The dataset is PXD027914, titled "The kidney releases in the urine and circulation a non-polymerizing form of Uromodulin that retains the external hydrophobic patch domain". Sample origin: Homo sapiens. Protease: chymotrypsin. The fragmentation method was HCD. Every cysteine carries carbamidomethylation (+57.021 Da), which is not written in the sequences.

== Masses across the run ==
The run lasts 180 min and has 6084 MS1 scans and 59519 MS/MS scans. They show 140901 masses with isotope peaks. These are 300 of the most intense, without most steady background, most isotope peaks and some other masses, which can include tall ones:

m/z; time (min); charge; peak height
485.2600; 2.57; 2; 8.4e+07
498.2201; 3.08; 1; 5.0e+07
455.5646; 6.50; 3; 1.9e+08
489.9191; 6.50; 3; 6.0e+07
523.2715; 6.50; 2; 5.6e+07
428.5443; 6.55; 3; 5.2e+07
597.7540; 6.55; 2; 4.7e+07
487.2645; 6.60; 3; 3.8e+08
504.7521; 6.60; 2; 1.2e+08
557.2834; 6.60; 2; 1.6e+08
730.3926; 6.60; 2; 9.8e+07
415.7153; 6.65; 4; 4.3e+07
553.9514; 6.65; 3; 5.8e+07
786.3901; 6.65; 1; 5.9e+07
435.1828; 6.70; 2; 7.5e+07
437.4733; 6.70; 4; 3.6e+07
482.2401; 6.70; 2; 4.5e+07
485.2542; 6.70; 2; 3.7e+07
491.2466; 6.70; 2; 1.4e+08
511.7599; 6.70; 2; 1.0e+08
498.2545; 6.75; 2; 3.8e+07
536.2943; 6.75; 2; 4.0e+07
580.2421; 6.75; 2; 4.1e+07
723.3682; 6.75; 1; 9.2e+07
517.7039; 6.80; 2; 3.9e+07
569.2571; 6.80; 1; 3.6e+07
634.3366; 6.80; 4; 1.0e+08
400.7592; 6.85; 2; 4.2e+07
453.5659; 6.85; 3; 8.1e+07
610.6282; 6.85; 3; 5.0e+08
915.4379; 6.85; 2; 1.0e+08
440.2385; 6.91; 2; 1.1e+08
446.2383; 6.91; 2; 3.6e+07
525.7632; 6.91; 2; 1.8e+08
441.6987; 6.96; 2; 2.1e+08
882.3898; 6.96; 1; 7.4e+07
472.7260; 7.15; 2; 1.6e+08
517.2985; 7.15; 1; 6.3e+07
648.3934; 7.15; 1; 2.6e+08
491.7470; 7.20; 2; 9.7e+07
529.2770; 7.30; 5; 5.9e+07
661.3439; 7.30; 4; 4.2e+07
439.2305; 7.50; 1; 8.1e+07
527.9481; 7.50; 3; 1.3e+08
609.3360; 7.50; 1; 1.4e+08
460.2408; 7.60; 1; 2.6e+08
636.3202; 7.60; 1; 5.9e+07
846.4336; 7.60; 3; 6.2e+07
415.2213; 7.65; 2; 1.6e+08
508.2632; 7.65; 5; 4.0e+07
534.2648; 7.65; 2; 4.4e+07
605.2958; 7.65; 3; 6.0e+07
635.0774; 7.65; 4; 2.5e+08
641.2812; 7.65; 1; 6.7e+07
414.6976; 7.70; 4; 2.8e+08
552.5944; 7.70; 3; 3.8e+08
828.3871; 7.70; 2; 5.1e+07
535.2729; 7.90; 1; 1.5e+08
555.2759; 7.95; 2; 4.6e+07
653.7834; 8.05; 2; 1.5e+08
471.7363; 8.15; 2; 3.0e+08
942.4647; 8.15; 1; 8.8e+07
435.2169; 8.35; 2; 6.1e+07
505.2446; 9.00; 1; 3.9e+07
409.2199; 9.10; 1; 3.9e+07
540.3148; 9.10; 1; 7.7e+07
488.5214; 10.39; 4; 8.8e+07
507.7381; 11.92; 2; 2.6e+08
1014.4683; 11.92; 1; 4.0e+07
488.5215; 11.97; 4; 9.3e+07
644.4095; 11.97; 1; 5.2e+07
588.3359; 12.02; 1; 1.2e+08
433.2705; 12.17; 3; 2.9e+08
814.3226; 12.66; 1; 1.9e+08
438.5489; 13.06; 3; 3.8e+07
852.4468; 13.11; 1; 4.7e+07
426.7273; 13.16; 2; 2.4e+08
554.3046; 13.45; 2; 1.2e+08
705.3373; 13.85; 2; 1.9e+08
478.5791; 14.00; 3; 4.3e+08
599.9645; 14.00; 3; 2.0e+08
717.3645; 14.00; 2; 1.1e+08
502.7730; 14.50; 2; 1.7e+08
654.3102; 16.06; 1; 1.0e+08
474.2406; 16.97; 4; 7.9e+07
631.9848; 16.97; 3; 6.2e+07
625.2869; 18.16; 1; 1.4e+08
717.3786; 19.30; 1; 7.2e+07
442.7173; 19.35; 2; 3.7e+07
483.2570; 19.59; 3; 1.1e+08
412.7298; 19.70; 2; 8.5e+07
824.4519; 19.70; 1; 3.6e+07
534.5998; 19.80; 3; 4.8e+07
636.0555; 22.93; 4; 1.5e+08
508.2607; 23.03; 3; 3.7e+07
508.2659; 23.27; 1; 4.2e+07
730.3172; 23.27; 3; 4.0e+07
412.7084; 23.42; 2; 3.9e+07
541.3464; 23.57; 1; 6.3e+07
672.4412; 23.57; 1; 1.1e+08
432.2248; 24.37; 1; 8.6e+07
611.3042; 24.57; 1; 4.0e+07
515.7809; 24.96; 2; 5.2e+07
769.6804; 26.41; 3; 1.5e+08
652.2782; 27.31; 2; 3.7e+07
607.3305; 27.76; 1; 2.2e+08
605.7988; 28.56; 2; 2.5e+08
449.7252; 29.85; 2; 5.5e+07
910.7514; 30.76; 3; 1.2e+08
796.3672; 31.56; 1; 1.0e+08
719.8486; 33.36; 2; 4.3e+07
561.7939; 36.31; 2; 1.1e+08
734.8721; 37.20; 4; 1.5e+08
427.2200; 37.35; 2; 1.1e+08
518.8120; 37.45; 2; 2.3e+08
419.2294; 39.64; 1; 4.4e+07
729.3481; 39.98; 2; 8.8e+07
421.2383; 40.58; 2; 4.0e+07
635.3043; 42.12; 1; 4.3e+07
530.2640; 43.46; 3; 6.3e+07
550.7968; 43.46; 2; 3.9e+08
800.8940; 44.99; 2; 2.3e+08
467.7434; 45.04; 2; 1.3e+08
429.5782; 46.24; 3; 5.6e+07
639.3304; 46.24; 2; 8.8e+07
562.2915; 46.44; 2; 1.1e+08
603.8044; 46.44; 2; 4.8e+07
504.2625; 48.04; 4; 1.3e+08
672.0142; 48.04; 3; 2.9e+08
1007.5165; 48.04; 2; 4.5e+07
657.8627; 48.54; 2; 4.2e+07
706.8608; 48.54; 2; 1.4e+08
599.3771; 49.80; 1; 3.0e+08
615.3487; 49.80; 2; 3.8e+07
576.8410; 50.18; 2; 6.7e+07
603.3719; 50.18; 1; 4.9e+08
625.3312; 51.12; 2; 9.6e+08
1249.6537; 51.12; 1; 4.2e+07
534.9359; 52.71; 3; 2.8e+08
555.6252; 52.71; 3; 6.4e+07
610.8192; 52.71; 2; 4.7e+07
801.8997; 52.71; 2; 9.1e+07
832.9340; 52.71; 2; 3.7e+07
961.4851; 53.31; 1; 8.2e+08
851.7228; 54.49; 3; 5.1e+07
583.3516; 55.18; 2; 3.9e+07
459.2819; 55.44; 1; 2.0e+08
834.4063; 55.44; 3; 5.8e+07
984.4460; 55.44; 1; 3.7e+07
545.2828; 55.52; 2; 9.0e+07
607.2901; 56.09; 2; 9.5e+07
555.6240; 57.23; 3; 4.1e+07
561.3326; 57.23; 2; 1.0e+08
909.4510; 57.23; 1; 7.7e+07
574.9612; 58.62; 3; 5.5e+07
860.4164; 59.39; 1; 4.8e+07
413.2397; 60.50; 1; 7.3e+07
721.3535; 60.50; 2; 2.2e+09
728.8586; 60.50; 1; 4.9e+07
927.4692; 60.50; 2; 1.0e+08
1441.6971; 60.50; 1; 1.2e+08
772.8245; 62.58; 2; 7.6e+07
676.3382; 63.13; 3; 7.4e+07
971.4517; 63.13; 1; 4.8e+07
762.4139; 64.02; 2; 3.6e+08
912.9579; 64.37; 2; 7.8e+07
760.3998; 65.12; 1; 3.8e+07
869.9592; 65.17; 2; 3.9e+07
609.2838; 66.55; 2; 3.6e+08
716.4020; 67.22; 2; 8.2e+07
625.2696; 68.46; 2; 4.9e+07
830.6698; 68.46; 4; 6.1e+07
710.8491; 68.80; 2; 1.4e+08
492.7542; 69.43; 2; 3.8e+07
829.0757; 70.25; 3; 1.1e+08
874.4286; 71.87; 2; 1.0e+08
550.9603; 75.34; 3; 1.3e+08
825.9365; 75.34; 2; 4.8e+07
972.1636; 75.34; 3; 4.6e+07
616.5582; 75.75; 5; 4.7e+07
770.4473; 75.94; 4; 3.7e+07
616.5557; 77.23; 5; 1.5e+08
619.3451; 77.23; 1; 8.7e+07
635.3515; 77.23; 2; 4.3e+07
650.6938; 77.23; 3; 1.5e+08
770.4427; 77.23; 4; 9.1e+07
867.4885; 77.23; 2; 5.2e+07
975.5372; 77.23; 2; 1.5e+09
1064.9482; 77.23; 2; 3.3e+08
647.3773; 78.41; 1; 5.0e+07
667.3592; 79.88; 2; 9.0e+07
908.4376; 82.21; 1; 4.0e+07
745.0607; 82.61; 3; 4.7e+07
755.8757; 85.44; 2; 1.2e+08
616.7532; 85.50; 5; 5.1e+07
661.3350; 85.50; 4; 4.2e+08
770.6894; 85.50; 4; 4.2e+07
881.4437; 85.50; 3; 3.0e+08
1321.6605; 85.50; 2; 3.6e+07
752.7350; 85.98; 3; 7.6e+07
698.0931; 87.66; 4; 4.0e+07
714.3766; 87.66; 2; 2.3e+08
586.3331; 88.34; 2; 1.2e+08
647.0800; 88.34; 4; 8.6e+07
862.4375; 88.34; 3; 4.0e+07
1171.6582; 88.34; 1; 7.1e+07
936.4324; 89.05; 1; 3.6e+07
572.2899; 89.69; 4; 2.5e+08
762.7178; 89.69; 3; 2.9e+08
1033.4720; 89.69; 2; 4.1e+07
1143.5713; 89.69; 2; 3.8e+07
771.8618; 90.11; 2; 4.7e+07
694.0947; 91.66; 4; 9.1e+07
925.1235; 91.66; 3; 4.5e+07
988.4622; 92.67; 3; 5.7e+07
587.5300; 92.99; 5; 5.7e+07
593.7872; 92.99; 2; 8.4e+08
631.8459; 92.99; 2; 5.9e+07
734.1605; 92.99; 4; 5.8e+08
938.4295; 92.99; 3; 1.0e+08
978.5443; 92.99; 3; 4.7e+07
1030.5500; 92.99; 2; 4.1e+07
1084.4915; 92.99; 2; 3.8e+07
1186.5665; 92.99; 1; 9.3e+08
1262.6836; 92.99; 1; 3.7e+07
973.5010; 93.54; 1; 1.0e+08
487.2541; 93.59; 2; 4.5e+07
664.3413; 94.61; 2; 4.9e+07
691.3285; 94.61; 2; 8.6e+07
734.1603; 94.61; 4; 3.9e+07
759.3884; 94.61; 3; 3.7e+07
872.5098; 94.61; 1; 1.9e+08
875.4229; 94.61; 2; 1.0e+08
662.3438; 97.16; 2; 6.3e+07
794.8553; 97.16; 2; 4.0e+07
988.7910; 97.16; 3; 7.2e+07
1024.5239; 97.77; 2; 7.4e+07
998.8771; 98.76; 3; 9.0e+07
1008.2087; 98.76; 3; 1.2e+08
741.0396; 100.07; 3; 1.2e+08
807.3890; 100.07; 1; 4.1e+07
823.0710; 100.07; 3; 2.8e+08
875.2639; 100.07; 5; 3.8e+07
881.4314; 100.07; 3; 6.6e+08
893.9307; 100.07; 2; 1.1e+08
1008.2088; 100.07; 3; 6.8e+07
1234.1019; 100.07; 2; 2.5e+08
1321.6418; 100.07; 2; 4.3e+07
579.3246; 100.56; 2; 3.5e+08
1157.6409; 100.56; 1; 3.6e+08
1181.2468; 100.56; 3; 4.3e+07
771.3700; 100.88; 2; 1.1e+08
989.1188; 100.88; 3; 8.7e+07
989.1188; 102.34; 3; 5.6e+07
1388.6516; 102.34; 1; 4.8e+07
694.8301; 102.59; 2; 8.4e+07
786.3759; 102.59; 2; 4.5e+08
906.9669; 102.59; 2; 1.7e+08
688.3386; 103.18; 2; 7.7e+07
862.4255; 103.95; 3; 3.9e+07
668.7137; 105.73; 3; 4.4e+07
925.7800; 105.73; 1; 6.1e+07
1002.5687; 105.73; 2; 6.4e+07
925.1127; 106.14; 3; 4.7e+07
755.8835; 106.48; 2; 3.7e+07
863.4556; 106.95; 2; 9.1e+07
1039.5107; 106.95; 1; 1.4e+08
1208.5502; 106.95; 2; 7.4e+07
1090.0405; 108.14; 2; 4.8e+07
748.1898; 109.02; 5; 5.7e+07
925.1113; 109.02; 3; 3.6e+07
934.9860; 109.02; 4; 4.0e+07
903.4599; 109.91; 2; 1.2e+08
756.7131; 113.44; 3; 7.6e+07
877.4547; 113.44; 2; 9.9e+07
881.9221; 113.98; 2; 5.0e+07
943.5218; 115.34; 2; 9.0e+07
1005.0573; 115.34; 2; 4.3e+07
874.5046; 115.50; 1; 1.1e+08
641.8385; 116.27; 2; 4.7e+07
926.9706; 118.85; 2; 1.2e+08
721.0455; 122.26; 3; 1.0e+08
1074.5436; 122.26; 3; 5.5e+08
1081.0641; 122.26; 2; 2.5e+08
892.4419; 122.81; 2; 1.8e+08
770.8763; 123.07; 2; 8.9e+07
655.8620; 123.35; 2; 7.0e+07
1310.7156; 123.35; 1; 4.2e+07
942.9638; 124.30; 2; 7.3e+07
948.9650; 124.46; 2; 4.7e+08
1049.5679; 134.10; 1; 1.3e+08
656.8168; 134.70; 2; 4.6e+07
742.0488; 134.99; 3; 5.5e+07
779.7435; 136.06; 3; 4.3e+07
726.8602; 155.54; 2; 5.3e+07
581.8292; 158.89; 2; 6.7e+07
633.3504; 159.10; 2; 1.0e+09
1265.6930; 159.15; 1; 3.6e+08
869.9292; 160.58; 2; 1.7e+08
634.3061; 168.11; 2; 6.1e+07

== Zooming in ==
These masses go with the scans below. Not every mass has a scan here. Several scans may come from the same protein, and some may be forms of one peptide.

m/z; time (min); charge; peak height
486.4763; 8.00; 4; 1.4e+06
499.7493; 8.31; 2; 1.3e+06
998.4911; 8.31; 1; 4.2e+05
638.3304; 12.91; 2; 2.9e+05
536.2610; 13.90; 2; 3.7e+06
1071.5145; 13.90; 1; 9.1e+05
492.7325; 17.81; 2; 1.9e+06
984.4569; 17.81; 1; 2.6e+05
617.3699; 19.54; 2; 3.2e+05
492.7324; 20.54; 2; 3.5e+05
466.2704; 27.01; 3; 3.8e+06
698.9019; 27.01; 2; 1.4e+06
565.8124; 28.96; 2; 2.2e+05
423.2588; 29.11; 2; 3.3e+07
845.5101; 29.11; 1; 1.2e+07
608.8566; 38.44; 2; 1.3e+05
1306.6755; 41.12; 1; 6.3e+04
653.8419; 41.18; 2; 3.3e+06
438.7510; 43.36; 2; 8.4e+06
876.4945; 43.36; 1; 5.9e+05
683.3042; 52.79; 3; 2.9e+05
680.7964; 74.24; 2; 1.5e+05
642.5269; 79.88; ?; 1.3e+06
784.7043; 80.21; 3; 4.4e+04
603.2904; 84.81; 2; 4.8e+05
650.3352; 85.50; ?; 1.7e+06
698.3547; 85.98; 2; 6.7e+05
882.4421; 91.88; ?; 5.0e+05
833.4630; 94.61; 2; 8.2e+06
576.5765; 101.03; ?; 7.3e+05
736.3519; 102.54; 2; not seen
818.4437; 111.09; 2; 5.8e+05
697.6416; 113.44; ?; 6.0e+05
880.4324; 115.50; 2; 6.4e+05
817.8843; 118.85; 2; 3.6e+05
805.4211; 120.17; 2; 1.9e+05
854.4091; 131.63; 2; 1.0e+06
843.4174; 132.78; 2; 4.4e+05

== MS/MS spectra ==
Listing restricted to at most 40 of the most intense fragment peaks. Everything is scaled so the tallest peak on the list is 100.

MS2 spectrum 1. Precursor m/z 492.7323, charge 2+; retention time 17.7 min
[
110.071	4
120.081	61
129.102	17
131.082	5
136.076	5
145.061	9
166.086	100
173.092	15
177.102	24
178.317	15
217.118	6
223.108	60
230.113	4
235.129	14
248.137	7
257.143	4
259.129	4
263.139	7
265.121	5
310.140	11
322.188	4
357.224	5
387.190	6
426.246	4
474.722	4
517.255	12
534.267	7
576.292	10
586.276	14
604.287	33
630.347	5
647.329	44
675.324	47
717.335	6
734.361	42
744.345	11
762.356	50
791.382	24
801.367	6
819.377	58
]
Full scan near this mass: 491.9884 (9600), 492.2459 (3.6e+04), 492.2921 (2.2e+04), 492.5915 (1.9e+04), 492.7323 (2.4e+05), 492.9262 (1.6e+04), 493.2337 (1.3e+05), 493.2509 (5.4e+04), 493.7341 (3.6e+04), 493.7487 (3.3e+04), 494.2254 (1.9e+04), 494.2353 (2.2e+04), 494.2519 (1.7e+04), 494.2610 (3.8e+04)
Interpretation: RLSCSASGF (0.99)
Protein: Immunoglobulin heavy variable 3-64D (IGHV3-64D, A0A0J9YX35)
Interpreted peaks: y1 (166.086) | y2 (223.108) | y3 (310.140) | b3 (357.224) | b4 (517.255) | b4++ (259.129) | b5 (604.287) | b6 (675.324) | b7 (762.356) | b8 (819.377) | b5-H2O (586.276) | b7-H2O (744.345) | b8-H2O (801.367) | a5 (576.292) | a6 (647.329) | a7 (734.361) | a8 (791.382) | int(SG) (145.061) | immonium F (120.081)

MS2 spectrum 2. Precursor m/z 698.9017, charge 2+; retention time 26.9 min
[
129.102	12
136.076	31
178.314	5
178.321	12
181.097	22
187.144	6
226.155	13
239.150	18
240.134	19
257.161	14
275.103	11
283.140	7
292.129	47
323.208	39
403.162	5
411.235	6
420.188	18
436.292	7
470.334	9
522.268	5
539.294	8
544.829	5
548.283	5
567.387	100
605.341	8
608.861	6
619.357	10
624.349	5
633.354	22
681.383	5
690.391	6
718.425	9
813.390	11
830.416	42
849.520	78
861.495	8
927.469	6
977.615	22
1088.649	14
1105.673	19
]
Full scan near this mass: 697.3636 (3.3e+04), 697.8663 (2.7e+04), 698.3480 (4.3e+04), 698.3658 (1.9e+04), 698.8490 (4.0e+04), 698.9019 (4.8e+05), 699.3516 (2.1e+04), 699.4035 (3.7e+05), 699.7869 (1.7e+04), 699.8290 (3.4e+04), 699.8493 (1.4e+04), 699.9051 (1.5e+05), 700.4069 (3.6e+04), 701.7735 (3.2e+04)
Interpretation: YQQKPGQPPKLL (0.99)
Protein: Immunoglobulin kappa variable 4-1 (IGKV4-1, P06312)
Interpreted peaks: y4 (470.334) | y5 (567.387) | y8 (849.520) | y9 (977.615) | y10 (1105.673) | b2 (292.129) | b3 (420.188) | b4 (548.283) | b7 (830.416) | b8 (927.469) | b11++ (633.354) | y10-NH3 (1088.649) | y10-NH3++ (544.829) | y11-NH3++ (608.861) | b2-NH3 (275.103) | b3-NH3 (403.162) | b7-NH3 (813.390) | b11-H2O++ (624.349) | prec-NH3++ (690.391) | int(KP) (226.155) | int(QK) (257.161) | int(PGQ) (283.140) | int(PPK) (323.208) | int(QKPG) (411.235) | int(PPKL) (436.292) | int(PGQPPK) (605.341) | immonium Y (136.076)

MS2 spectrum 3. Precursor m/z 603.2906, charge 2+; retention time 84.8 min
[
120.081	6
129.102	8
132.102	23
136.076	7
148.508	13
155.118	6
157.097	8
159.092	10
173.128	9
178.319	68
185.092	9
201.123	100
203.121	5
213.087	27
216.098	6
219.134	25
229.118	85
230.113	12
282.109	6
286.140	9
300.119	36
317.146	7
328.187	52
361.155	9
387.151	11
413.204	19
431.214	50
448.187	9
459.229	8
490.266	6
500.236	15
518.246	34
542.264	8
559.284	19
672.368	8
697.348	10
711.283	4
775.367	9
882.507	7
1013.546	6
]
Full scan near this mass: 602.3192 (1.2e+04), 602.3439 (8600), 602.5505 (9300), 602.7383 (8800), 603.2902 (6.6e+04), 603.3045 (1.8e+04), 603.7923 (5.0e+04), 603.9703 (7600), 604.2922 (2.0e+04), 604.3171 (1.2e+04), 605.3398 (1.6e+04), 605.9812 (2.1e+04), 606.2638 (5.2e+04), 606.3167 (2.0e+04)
Interpretation: DIVMTQSPDSL (0.99)
Protein: Immunoglobulin kappa variable 4-1 (IGKV4-1, P06312)
Interpreted peaks: y1 (132.102) | y2 (219.134) | y4 (431.214) | y5 (518.246) | b2 (229.118) | b3 (328.187) | b4 (459.229) | b7 (775.367) | y4-H2O (413.204) | y5-H2O (500.236) | b5-H2O (542.264) | a2 (201.123) | int(SP-CO) (157.097) | int(SP) (185.092) | int(PD) (213.087) | int(QS) (216.098) | int(TQ) (230.113) | int(SPD-H2O) (282.109) | int(SPD) (300.119) | int(TQS) (317.146) | int(MTQ) (361.155) | int(SPDS) (387.151) | int(MTQS) (448.187)

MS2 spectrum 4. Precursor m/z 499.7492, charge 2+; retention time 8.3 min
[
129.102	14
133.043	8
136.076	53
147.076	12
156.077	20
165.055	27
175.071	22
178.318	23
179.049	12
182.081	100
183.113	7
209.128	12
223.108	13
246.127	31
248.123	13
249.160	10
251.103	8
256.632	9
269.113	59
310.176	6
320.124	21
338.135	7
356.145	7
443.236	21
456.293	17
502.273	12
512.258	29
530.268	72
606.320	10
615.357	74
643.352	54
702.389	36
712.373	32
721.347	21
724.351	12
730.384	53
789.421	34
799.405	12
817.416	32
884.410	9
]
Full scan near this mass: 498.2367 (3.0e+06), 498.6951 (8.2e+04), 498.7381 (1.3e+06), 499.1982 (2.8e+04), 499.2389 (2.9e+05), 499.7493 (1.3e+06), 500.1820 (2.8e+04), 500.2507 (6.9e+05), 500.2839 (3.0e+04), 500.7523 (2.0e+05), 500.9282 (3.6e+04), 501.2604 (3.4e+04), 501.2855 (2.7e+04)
Interpretation: RASQSISSY (0.99)
Protein: Immunoglobulin kappa variable 1-39 (IGKV1-39, P01597)
Interpreted peaks: y1 (182.081) | y2 (269.113) | y3 (356.145) | b4 (443.236) | b5 (530.268) | b6 (643.352) | b7 (730.384) | b8 (817.416) | y2-H2O (251.103) | y3-H2O (338.135) | b5-H2O (512.258) | b5-H2O++ (256.632) | b7-H2O (712.373) | b8-H2O (799.405) | a5 (502.273) | a6 (615.357) | a7 (702.389) | a8 (789.421) | int(SS-CO) (147.076) | int(SS) (175.071) | immonium Y (136.076)

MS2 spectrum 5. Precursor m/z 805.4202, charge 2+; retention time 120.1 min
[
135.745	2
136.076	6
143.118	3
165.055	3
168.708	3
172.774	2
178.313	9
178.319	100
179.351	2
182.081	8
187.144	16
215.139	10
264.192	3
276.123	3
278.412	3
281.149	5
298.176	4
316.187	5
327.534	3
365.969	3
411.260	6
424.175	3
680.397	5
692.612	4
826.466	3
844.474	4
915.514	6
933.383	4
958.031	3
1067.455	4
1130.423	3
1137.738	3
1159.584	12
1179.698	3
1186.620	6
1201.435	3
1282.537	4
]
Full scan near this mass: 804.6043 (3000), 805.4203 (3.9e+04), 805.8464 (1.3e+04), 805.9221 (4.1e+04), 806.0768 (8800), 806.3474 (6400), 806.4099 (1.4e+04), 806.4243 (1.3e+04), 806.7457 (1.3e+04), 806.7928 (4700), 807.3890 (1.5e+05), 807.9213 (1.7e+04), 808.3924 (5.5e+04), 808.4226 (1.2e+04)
Interpretation: TLTISSLQAEDVAVY (0.99)
Protein: Immunoglobulin kappa variable 4-1 (IGKV4-1, P06312)
Interpreted peaks: y1 (182.081) | y2 (281.149) | b2 (215.139) | b3 (316.187) | b8 (844.474) | b9 (915.514) | b11 (1159.584) | b3-H2O (298.176) | b4-H2O (411.260) | b8-H2O (826.466) | a2 (187.144) | immonium Y (136.076)

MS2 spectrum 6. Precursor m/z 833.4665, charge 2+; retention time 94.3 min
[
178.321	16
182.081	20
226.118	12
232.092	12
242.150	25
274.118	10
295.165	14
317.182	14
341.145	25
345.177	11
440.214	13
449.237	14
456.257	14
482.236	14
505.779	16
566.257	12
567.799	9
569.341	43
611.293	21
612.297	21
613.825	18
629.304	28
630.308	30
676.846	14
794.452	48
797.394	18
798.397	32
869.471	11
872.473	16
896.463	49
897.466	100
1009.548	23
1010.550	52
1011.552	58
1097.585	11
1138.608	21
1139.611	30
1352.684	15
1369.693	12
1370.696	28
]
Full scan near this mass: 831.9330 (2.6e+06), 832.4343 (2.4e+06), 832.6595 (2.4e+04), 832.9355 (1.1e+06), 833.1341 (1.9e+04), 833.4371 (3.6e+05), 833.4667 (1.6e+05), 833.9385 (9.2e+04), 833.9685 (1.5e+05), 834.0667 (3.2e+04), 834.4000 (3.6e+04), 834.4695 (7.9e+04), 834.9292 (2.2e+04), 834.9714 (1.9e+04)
Interpretation: NAAKALPQPQN[+0.9840]VTSLL (0.50); alternatively NAAKALPQPQ[+0.9840]NVTSLL (0.25); alternatively anything else (0.25)
Protein: Hemopexin (HPX, P02790), if the peptide is right
Interpreted peaks (top candidate): y8 (872.473) | y10 (1097.585) | b5 (456.257) | b6 (569.341) | b8 (794.452) | b11++ (567.799)

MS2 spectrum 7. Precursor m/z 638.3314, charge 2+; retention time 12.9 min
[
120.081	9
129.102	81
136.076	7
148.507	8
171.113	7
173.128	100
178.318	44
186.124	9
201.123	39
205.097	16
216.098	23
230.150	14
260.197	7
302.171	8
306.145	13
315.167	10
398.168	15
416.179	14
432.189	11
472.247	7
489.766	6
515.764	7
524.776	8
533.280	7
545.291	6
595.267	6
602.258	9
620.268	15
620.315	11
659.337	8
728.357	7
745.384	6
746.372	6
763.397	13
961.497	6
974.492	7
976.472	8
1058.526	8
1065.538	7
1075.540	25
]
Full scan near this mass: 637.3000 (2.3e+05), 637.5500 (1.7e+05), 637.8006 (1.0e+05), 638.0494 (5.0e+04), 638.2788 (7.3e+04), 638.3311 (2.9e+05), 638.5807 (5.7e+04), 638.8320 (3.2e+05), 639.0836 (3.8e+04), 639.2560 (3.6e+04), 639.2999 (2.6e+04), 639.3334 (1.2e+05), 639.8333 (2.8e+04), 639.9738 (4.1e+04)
Interpretation: not identified

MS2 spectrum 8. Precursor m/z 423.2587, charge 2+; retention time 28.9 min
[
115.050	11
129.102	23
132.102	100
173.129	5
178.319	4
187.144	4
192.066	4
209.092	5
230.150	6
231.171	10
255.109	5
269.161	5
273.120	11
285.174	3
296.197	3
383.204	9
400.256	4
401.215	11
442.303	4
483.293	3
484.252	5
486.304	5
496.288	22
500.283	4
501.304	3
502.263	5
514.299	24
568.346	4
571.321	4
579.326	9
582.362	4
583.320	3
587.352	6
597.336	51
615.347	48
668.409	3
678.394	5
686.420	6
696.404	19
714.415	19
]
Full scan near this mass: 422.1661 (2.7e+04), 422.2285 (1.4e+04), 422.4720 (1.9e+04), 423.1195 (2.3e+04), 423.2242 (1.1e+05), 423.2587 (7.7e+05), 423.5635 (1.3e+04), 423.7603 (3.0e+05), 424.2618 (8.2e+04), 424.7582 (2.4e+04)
Interpretation: GGGTKLTVL (0.98)
Interpreted peaks: y1 (132.102) | y2 (231.171) | b2 (115.050) | b4 (273.120) | b5 (401.215) | b6 (514.299) | b7 (615.347) | b8 (714.415) | b4-H2O (255.109) | b5-H2O (383.204) | b6-H2O (496.288) | b7-H2O (597.336) | b8-H2O (696.404) | a6 (486.304) | a7 (587.352) | a8 (686.420) | int(TK) (230.150) | int(GTKL) (400.256) | int(KLTV) (442.303)

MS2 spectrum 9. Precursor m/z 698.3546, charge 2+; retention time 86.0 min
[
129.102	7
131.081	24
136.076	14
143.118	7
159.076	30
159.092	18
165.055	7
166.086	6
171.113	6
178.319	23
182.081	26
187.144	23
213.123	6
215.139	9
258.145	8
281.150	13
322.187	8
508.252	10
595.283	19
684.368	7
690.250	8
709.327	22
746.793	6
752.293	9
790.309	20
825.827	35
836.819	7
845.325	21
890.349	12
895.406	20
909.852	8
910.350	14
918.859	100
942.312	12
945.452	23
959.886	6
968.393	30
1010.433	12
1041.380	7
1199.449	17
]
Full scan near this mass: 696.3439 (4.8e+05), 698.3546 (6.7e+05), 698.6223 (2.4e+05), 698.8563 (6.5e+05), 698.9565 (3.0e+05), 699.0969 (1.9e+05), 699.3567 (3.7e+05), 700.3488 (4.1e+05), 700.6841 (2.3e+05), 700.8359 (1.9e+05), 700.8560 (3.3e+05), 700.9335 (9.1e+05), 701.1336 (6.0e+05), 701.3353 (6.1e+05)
Against scan 5, the neutral mass is about 214.13 Da lighter. The peaks in common include scan 5's b2, y1 and y2. Shifted by that mass: scan 5's b11 to 945.452 (b9 here).
Interpretation: TISSLQAEDVAVY (0.90)
Protein: Immunoglobulin kappa variable 4-1 (IGKV4-1, P06312)
Interpreted peaks: y1 (182.081) | y2 (281.150) | b2 (215.139) | b9 (945.452) | b7-NH3 (684.368) | a2 (187.144) | immonium Y (136.076)

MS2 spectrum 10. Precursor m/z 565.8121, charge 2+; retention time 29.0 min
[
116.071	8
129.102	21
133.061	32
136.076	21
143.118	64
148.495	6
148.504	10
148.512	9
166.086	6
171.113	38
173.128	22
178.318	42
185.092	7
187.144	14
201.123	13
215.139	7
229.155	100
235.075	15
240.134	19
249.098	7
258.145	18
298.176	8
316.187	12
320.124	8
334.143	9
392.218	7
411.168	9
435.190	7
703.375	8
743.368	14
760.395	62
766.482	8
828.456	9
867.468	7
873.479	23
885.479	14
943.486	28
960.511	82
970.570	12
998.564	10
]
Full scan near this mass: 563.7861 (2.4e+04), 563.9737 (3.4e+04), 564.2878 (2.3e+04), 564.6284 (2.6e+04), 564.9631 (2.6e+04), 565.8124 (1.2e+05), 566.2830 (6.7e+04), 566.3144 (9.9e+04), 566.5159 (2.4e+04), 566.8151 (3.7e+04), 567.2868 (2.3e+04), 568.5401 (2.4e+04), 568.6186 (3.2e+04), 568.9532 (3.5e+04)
Interpretation: AVSLGERATIN (0.99)
Protein: Immunoglobulin kappa variable 4-1 (IGKV4-1, P06312)
Interpreted peaks: y1 (133.061) | y6 (703.375) | y7 (760.395) | y8 (873.479) | y9 (960.511) | b2 (171.113) | b3 (258.145) | b9 (885.479) | b10 (998.564) | y7-NH3 (743.368) | y9-NH3 (943.486) | b3-H2O (240.134) | b9-H2O (867.468) | a2 (143.118) | a10 (970.570) | int(SL-CO) (173.128) | int(TI-CO) (187.144) | int(SL) (201.123) | int(TI) (215.139)

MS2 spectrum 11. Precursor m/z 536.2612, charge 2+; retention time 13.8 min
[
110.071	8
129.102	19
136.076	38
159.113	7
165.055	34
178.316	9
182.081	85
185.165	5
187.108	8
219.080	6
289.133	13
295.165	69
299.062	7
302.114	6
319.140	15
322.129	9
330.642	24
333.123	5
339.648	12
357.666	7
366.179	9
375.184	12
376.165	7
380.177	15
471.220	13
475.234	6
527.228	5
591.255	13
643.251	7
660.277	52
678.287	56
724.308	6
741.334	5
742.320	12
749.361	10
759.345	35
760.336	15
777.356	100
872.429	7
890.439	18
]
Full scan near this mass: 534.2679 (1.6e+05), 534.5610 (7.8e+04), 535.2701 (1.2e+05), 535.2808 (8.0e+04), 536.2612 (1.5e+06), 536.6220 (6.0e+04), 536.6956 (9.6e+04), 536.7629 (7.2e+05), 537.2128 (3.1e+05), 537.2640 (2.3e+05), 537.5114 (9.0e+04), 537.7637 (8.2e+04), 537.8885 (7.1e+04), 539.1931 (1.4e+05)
Interpretation: CKSSQSVLY (0.99)
Protein: Immunoglobulin kappa variable 4-1 (IGKV4-1, P06312)
Interpreted peaks: y1 (182.081) | y2 (295.165) | b2 (289.133) | b3 (376.165) | b5 (591.255) | b6 (678.287) | b6++ (339.648) | b7 (777.356) | b8 (890.439) | b6-H2O (660.277) | b6-H2O++ (330.642) | b7-H2O (759.345) | b7-NH3 (760.336) | b7-H2O++ (380.177) | b8-H2O (872.429) | a7 (749.361) | int(SV-CO) (159.113) | int(SV) (187.108) | immonium Y (136.076)

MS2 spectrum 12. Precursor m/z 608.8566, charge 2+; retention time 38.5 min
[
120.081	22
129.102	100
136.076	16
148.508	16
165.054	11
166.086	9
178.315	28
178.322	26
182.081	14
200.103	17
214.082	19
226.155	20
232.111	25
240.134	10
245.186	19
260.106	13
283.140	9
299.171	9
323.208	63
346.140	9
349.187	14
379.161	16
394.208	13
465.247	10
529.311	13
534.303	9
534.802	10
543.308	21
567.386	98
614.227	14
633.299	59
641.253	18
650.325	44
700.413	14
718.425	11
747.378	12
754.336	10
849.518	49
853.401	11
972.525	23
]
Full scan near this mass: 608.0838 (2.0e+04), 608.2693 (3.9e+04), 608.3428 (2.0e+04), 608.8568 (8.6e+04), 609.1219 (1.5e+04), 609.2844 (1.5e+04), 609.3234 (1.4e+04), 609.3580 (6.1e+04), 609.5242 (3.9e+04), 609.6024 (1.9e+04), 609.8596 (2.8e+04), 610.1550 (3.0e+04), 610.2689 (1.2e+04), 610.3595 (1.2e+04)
Compared with scan 2, the neutral mass is about 180.09 Da lighter. Recurring here: scan 2's y5 and y8. Moved by the same mass, divided by the ion's charge: that scan's b7 to 650.325 (b6 here), b8 to 747.378 (b7 here), b11++ to 543.308 (b10++ here).
Interpretation: [-17.0265]-QQKPGQPPKLL (0.99)
Protein: Immunoglobulin kappa variable 4-1 (IGKV4-1, P06312)
Interpreted peaks: y2 (245.186) | y5 (567.386) | y8 (849.518) | b4 (465.247) | b6 (650.325) | b7 (747.378) | b9 (972.525) | b10++ (543.308) | b6-NH3 (633.299) | b10-H2O++ (534.303) | int(PGQ) (283.140) | int(PPK) (323.208) | b10-H2O++ 13C (534.802)

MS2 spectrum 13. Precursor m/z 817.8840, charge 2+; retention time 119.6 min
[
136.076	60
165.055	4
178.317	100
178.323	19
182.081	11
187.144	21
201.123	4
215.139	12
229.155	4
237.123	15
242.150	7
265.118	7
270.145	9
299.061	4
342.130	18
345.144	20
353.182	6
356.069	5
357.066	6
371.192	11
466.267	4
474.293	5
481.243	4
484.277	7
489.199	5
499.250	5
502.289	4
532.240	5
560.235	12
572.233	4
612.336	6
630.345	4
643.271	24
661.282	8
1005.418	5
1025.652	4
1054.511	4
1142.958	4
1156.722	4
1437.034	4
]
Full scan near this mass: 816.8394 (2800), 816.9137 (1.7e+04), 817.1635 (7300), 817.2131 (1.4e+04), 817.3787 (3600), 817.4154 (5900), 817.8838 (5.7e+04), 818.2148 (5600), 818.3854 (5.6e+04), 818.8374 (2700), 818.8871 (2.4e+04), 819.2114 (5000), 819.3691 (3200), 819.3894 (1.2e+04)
Interpretation: TISSLQPEDFATYY (0.90)
Protein: Immunoglobulin kappa variable 1-39 (IGKV1-39, P01597) (or a close relative)
Interpreted peaks: y1 (182.081) | y2 (345.144) | y8 (1005.418) | b2 (215.139) | b5 (502.289) | b6 (630.345) | b4-H2O (371.192) | b5-H2O (484.277) | b6-H2O (612.336) | a2 (187.144) | a5 (474.293) | int(PED) (342.130) | int(PEDF) (489.199) | int(PEDFA) (560.235) | int(PEDFAT) (661.282) | immonium Y (136.076)

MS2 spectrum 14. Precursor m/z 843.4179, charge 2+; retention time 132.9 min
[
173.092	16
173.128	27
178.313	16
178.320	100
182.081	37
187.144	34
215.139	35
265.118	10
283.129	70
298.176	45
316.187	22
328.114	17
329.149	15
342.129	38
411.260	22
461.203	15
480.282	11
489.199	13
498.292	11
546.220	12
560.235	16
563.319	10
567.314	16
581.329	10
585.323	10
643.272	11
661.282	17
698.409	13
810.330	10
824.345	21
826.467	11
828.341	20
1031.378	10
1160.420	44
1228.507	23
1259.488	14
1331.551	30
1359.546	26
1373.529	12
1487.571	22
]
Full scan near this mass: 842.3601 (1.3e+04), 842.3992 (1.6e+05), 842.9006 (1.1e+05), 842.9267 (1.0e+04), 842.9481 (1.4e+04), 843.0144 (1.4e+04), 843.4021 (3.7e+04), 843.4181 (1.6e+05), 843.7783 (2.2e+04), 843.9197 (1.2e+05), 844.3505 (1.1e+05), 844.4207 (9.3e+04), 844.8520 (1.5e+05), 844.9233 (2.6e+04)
Interpretation: TLTISSLQPEDFATY (0.90)
Protein: Immunoglobulin kappa variable 1-39 (IGKV1-39, P01597) (or a close relative)
Interpreted peaks: y1 (182.081) | y2 (283.129) | b2 (215.139) | b3 (316.187) | y2-H2O (265.118) | y7-H2O (824.345) | b3-H2O (298.176) | b4-H2O (411.260) | b5-H2O (498.292) | b6-H2O (585.323) | b7-H2O (698.409) | b8-H2O (826.467) | a2 (187.144) | int(PED) (342.129) | int(PEDF) (489.199) | int(PEDFA) (560.235) | int(PEDFAT) (661.282)

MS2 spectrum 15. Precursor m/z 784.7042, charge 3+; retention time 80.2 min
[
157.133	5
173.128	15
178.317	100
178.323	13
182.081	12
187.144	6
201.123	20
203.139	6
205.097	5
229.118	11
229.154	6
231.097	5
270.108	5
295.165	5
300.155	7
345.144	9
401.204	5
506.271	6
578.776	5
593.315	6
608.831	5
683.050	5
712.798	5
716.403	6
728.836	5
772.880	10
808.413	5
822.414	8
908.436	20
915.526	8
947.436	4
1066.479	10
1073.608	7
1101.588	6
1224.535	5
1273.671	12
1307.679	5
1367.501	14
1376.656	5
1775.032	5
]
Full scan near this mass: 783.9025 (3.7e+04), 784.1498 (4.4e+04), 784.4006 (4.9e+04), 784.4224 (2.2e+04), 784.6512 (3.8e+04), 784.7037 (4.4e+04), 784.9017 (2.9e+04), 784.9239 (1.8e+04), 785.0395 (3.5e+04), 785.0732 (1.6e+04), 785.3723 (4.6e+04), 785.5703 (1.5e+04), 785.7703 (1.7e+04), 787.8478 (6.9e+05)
Interpretation: DLATGTMKERSWPAVGN[+0.9840]CSSAL (0.90)
Protein: Hemopexin (HPX, P02790)
Interpreted peaks: y2 (203.139) | b2 (229.118) | b3 (300.155) | b4 (401.204) | b12 (1376.656) | b14++ (772.880) | b15++ (822.414) | b17++ (908.436) | b20-H2O++ (1066.479) | a2 (201.123)

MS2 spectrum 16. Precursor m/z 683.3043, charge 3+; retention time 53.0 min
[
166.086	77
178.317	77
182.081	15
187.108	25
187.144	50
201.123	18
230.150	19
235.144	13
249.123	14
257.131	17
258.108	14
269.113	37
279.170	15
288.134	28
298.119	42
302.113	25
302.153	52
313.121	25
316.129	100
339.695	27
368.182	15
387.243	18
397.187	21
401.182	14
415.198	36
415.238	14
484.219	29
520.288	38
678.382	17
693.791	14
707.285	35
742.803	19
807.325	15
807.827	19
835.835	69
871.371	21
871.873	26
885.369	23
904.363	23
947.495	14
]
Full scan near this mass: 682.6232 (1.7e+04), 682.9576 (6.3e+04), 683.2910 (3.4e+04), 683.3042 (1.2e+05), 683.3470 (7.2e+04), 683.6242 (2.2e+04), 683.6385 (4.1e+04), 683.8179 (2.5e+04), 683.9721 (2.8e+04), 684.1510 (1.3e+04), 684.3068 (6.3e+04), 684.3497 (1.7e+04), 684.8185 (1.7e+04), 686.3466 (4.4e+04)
Interpretation: DAAVECHRGECQAEGVLF (0.90)
Protein: Hemopexin (HPX, P02790)
Interpreted peaks: y1 (166.086) | y2 (279.170) | b3 (258.108) | b12++ (707.285) | b13++ (742.803) | b14++ (807.325) | b15++ (835.835) | b16++ (885.369) | b14++ 13C (807.827)

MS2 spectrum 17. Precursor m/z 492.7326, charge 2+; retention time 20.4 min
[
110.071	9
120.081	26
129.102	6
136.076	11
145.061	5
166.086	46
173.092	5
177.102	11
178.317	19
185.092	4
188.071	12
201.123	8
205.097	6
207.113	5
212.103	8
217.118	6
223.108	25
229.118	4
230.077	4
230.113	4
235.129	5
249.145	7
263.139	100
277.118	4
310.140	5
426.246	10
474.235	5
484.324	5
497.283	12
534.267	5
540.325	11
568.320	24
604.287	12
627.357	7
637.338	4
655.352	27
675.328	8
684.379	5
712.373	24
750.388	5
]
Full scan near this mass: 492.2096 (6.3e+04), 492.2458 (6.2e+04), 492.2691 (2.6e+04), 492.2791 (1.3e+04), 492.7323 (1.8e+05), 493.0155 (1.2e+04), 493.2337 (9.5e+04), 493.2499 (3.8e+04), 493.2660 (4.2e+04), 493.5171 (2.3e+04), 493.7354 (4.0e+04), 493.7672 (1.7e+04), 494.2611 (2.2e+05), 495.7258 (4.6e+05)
The same precursor as scan 1, but 3 min later. Recurring here: that scan's b5, b6, y1, y2 and y3.
Interpretation: RLSCSASGF (0.98)
Protein: Immunoglobulin heavy variable 3-64D (IGHV3-64D, A0A0J9YX35)
Interpreted peaks: y1 (166.086) | y2 (223.108) | y3 (310.140) | b5 (604.287) | b6 (675.328) | y2-H2O (205.097) | immonium F (120.081)

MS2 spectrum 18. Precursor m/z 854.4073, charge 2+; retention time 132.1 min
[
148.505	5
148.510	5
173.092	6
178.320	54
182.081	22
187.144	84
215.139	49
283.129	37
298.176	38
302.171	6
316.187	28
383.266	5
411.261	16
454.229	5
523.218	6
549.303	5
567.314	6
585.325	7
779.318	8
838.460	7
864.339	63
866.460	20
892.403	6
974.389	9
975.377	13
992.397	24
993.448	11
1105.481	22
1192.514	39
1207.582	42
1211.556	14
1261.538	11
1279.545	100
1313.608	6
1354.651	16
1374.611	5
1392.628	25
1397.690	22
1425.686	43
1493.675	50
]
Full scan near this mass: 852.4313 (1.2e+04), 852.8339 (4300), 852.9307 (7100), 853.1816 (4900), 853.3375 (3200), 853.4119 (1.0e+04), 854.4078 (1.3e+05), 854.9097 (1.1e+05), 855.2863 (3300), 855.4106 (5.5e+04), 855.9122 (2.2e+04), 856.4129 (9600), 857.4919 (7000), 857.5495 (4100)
Relative to scan 14, this peptide measures about 21.98 Da heavier. Recurring here: scan 14's b2, b3, y1 and y2.
Interpretation: TLTISSLQPEDFATY with a sodium ion in place of a proton (+21.982 Da) (unlocalised) (0.90)
Protein: Immunoglobulin kappa variable 1-39 (IGKV1-39, P01597) (or a close relative)
Interpreted peaks: y1 (182.081) | y2 (283.129) | y7 (864.339) | y8 (992.397) | y9 (1105.481) | y10 (1192.514) | y11 (1279.545) | y12 (1392.628) | y13 (1493.675) | b2 (215.139) | b3 (316.187) | b11 (1207.582) | b12 (1354.651) | b13 (1425.686) | y8-H2O (974.389) | y8-NH3 (975.377) | y11-H2O (1261.538) | y12-H2O (1374.611) | b3-H2O (298.176) | b4-H2O (411.261) | b6-H2O (585.325) | a2 (187.144) | a13 (1397.690) | int(AT) (173.092) | int(TIS) (302.171)

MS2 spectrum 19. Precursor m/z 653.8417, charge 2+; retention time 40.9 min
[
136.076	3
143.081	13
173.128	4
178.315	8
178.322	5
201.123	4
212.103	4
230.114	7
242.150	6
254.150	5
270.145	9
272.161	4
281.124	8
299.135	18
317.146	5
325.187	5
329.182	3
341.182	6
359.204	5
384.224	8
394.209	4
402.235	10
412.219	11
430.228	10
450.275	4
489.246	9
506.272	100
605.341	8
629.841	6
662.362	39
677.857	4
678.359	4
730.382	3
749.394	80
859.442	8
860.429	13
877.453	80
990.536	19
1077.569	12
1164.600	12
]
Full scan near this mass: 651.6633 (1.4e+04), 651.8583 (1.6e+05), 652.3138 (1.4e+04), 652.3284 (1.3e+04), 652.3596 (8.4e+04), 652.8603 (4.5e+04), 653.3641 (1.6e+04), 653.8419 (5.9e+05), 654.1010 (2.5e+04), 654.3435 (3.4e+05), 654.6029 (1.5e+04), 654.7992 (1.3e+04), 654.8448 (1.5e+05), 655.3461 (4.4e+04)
Interpretation: AASSLQSGVPSRF (0.99)
Protein: Immunoglobulin kappa variable 1-39 (IGKV1-39, P01597) (or a close relative)
Interpreted peaks: y4 (506.272) | y5 (605.341) | y6 (662.362) | y7 (749.394) | y8 (877.453) | y9 (990.536) | y10 (1077.569) | y11 (1164.600) | b2 (143.081) | b3 (230.114) | b4 (317.146) | b5 (430.228) | y4-NH3 (489.246) | y8-H2O (859.442) | y8-NH3 (860.429) | b3-H2O (212.103) | b4-H2O (299.135) | b5-H2O (412.219) | a5 (402.235) | int(SL-CO) (173.128) | int(SL) (201.123) | int(LQ) (242.150) | int(GVP) (254.150) | int(SLQ) (329.182) | int(SGVP) (341.182)

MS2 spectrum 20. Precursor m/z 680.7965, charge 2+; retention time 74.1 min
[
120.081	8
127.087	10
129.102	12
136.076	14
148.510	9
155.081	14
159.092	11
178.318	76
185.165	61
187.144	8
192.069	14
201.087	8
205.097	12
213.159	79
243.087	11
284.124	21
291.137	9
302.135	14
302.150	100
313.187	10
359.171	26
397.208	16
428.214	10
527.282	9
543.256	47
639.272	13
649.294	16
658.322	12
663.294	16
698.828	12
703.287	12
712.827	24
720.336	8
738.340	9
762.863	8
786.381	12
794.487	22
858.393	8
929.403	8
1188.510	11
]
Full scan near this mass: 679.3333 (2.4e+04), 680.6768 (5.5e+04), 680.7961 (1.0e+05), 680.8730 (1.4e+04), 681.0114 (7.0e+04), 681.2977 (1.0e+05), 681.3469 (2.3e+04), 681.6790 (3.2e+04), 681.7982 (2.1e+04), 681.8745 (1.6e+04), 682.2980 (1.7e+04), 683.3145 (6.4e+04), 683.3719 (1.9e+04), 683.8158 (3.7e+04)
Interpretation: no reliable match

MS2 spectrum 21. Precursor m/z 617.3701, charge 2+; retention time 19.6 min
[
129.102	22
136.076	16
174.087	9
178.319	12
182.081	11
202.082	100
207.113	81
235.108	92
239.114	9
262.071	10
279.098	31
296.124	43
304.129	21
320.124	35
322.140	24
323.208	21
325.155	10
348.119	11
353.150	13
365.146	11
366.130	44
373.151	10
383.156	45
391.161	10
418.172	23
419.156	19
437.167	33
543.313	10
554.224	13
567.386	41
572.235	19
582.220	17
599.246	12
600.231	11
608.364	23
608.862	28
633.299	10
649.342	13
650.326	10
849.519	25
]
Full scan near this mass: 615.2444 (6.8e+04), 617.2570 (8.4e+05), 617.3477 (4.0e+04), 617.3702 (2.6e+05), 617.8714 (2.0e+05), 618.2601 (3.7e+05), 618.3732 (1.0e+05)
Interpretation: QQKPGQPPKLL (0.60); alternatively anything else (0.40)
Protein: Immunoglobulin kappa variable 4-1 (IGKV4-1, P06312), if the peptide is right
Interpreted peaks: y5 (567.386) | y8 (849.519) | b2-H2O (239.114) | b6-H2O (649.342) | b6-NH3 (650.326) | b10-NH3++ (543.313) | prec-H2O++ (608.364) | prec-NH3++ (608.862)

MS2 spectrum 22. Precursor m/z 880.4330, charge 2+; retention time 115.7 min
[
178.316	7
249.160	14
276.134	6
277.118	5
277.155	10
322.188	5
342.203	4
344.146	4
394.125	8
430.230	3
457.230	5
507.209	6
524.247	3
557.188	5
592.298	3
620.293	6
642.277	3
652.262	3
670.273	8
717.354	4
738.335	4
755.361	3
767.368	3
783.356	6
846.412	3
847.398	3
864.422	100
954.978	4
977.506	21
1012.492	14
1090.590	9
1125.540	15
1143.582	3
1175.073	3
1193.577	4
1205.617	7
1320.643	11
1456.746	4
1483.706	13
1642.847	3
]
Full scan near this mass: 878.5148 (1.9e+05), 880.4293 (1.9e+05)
Interpretation: IYYDDLLPSGVSDRF (0.99)
Protein: Immunoglobulin lambda variable 1-36 (IGLV1-36, A0A0B4J1U3)
Interpreted peaks: y2 (322.188) | y4 (524.247) | y7 (767.368) | y8 (864.422) | y9 (977.506) | y10 (1090.590) | y11 (1205.617) | y12 (1320.643) | y13 (1483.706) | b2 (277.155) | b5 (670.273) | b6 (783.356) | y8-H2O (846.412) | y8-NH3 (847.398) | b5-H2O (652.262) | a2 (249.160) | a5 (642.277) | a6 (755.361) | int(DLL) (342.203) | int(DDL) (344.146) | int(YDD) (394.125) | int(DDLL) (457.230) | int(YDDL) (507.209) | int(YYDD) (557.188)

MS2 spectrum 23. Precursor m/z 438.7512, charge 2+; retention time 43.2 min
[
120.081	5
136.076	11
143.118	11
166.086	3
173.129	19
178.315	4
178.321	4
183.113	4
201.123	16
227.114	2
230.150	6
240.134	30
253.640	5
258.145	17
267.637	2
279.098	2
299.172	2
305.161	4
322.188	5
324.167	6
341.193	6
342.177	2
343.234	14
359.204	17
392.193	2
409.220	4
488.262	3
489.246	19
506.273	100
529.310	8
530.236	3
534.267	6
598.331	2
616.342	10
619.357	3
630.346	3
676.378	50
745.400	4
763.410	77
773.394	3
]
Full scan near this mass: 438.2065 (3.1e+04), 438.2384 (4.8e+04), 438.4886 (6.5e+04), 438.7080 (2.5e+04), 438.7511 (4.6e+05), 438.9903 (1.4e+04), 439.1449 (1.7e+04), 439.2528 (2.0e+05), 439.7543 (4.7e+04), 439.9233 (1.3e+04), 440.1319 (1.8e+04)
Interpretation: ISGIPSRF (0.99)
Interpreted peaks: y1 (166.086) | y2 (322.188) | y3 (409.220) | y4 (506.273) | y4++ (253.640) | y5 (619.357) | y6 (676.378) | y7 (763.410) | b2 (201.123) | b3 (258.145) | y2-NH3 (305.161) | y3-NH3 (392.193) | y4-H2O (488.262) | y4-NH3 (489.246) | y7-H2O (745.400) | b2-H2O (183.113) | b3-H2O (240.134) | a2 (173.129) | a3 (230.150) | int(PSR) (341.193) | immonium F (120.081)

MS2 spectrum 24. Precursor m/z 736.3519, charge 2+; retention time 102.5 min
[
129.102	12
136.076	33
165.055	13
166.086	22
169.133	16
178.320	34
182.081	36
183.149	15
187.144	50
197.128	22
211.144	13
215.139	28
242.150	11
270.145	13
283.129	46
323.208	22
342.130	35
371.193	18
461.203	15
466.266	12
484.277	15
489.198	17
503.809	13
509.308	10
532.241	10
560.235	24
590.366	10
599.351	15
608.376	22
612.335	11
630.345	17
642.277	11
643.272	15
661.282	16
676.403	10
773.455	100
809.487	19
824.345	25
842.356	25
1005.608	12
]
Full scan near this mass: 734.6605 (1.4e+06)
Relative to scan 13, the neutral mass is about 163.06 Da lighter. Shared peaks include scan 13's b2, b6 and y1. Shifted by that mass: that scan's y8 to 842.356 (y7 here).
Interpretation: TISSLQPEDFATY (0.90)
Protein: Immunoglobulin kappa variable 1-39 (IGKV1-39, P01597) (or a close relative)
Interpreted peaks: y1 (182.081) | y2 (283.129) | y7 (842.356) | b2 (215.139) | b6 (630.345) | y7-H2O (824.345) | b2-H2O (197.128) | b4-H2O (371.193) | b5-H2O (484.277) | b6-H2O (612.335) | a2 (187.144) | int(PED) (342.130) | int(PEDF) (489.198) | int(PEDFA) (560.235) | int(PEDFAT) (661.282) | immonium Y (136.076)

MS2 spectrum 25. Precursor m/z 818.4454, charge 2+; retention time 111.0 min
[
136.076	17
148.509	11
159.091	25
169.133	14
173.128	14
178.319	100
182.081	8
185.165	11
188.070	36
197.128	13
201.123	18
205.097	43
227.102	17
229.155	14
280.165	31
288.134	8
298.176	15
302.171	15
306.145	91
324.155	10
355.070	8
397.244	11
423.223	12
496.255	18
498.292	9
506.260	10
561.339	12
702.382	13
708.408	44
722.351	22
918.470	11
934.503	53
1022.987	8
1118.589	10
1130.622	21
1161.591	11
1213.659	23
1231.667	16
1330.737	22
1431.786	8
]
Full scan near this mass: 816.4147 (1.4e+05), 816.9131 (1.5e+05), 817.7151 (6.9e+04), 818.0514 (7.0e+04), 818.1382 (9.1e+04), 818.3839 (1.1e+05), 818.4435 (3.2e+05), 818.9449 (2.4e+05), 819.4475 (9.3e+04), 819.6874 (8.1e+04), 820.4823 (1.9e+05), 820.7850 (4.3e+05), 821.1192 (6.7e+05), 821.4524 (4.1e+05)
Interpretation: LVKGYFPEPVTVTW (0.99)
Interpreted peaks: y1 (205.097) | y2 (306.145) | y4 (506.260) | y6 (702.382) | b5 (561.339) | b6 (708.408) | b8 (934.503) | b10 (1130.622) | b11 (1231.667) | b12 (1330.737) | b13 (1431.786) | y2-H2O (288.134) | b11-H2O (1213.659) | a2 (185.165) | int(PV-CO) (169.133) | int(VT-CO) (173.128) | int(PV) (197.128) | int(VT) (201.123) | int(PE) (227.102) | int(PVT-H2O) (280.165) | int(PVT) (298.176) | int(TVT) (302.171) | int(PEP) (324.155) | int(PVTV) (397.244) | int(PEPV) (423.223) | int(KGYF) (496.255) | int(PVTVT) (498.292) | immonium Y (136.076) | immonium W (159.091)

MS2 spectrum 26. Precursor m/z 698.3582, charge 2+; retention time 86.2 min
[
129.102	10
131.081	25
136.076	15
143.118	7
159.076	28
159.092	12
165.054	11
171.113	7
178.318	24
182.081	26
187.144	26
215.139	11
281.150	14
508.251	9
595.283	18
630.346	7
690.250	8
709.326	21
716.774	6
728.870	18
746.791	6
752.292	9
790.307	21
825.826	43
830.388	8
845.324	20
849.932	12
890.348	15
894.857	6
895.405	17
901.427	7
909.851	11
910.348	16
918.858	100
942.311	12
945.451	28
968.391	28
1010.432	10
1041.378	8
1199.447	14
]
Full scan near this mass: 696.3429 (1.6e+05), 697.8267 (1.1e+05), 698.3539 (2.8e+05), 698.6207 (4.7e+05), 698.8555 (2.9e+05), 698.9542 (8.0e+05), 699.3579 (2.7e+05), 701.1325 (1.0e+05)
The same precursor as scan 9 and at about the same time. Recurring here: that scan's b2, b9, y1 and y2.
Interpretation: TISSLQAEDVAVY (0.90)
Protein: Immunoglobulin kappa variable 4-1 (IGKV4-1, P06312)
Interpreted peaks: y1 (182.081) | y2 (281.150) | b2 (215.139) | b6 (630.346) | b9 (945.451) | a2 (187.144) | immonium Y (136.076)

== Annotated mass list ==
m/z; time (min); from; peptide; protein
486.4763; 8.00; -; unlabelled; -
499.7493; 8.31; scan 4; RASQSISSY; IGKV1-39
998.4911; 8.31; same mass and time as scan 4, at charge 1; RASQSISSY; IGKV1-39
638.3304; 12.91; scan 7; unlabelled; -
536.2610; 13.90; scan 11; CKSSQSVLY; IGKV4-1
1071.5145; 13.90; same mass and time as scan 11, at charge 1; CKSSQSVLY; IGKV4-1
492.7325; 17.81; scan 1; RLSCSASGF; IGHV3-64D
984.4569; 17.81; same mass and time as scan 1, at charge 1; RLSCSASGF; IGHV3-64D
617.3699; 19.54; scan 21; QQKPGQPPKLL (uncertain); IGKV4-1, if the peptide is right
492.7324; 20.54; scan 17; RLSCSASGF; IGHV3-64D
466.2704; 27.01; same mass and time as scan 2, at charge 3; YQQKPGQPPKLL; IGKV4-1
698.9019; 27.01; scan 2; YQQKPGQPPKLL; IGKV4-1
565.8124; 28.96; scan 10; AVSLGERATIN; IGKV4-1
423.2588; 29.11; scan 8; GGGTKLTVL; -
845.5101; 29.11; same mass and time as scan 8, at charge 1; GGGTKLTVL; -
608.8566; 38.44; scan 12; [-17.0265]-QQKPGQPPKLL; IGKV4-1
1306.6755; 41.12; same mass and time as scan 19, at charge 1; AASSLQSGVPSRF; IGKV1-39 (or a close relative)
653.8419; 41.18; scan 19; AASSLQSGVPSRF; IGKV1-39 (or a close relative)
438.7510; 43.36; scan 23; ISGIPSRF; -
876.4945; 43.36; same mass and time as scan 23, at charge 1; ISGIPSRF; -
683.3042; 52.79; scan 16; DAAVECHRGECQAEGVLF; HPX
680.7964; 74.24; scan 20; unlabelled; -
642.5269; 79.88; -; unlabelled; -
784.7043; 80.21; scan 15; DLATGTMKERSWPAVGN[+0.9840]CSSAL; HPX
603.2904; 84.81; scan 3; DIVMTQSPDSL; IGKV4-1
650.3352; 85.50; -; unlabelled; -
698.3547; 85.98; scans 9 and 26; TISSLQAEDVAVY; IGKV4-1
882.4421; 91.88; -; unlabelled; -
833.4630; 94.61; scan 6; NAAKALPQPQN[+0.9840]VTSLL (uncertain); HPX, if the peptide is right
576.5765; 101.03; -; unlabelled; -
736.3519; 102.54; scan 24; TISSLQPEDFATY; IGKV1-39 (or a close relative)
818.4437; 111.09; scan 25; LVKGYFPEPVTVTW; -
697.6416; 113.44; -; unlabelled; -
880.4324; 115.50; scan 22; IYYDDLLPSGVSDRF; IGLV1-36
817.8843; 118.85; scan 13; TISSLQPEDFATYY; IGKV1-39 (or a close relative)
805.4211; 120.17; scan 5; TLTISSLQAEDVAVY; IGKV4-1
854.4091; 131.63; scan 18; TLTISSLQPEDFATY + a sodium ion in place of a proton (+21.982 Da) (site open); IGKV1-39 (or a close relative)
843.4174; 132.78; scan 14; TLTISSLQPEDFATY; IGKV1-39 (or a close relative)

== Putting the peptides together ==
- Scans 2, 3, 5, 9, 10, 11, 12 and 26: 7 peptides of Immunoglobulin kappa variable 4-1 (IGKV4-1, P06312). These scans cover residues 21-51, 62-73 and 98-112 of its 121 residues. Scan 21 may belong here too.
- Scans 4, 13, 14, 18, 19 and 24: 5 peptides of Immunoglobulin kappa variable 1-39 (IGKV1-39, P01597). These scans cover residues 46-54, 72-84 and 94-109 of its 117 residues. 4 of the peptides could also come from a close relative.
- Scans 15 and 16: 2 peptides of Hemopexin (HPX, P02790). These scans cover residues 144-161 and 171-192 of its 462 residues. Scan 6 may belong here too.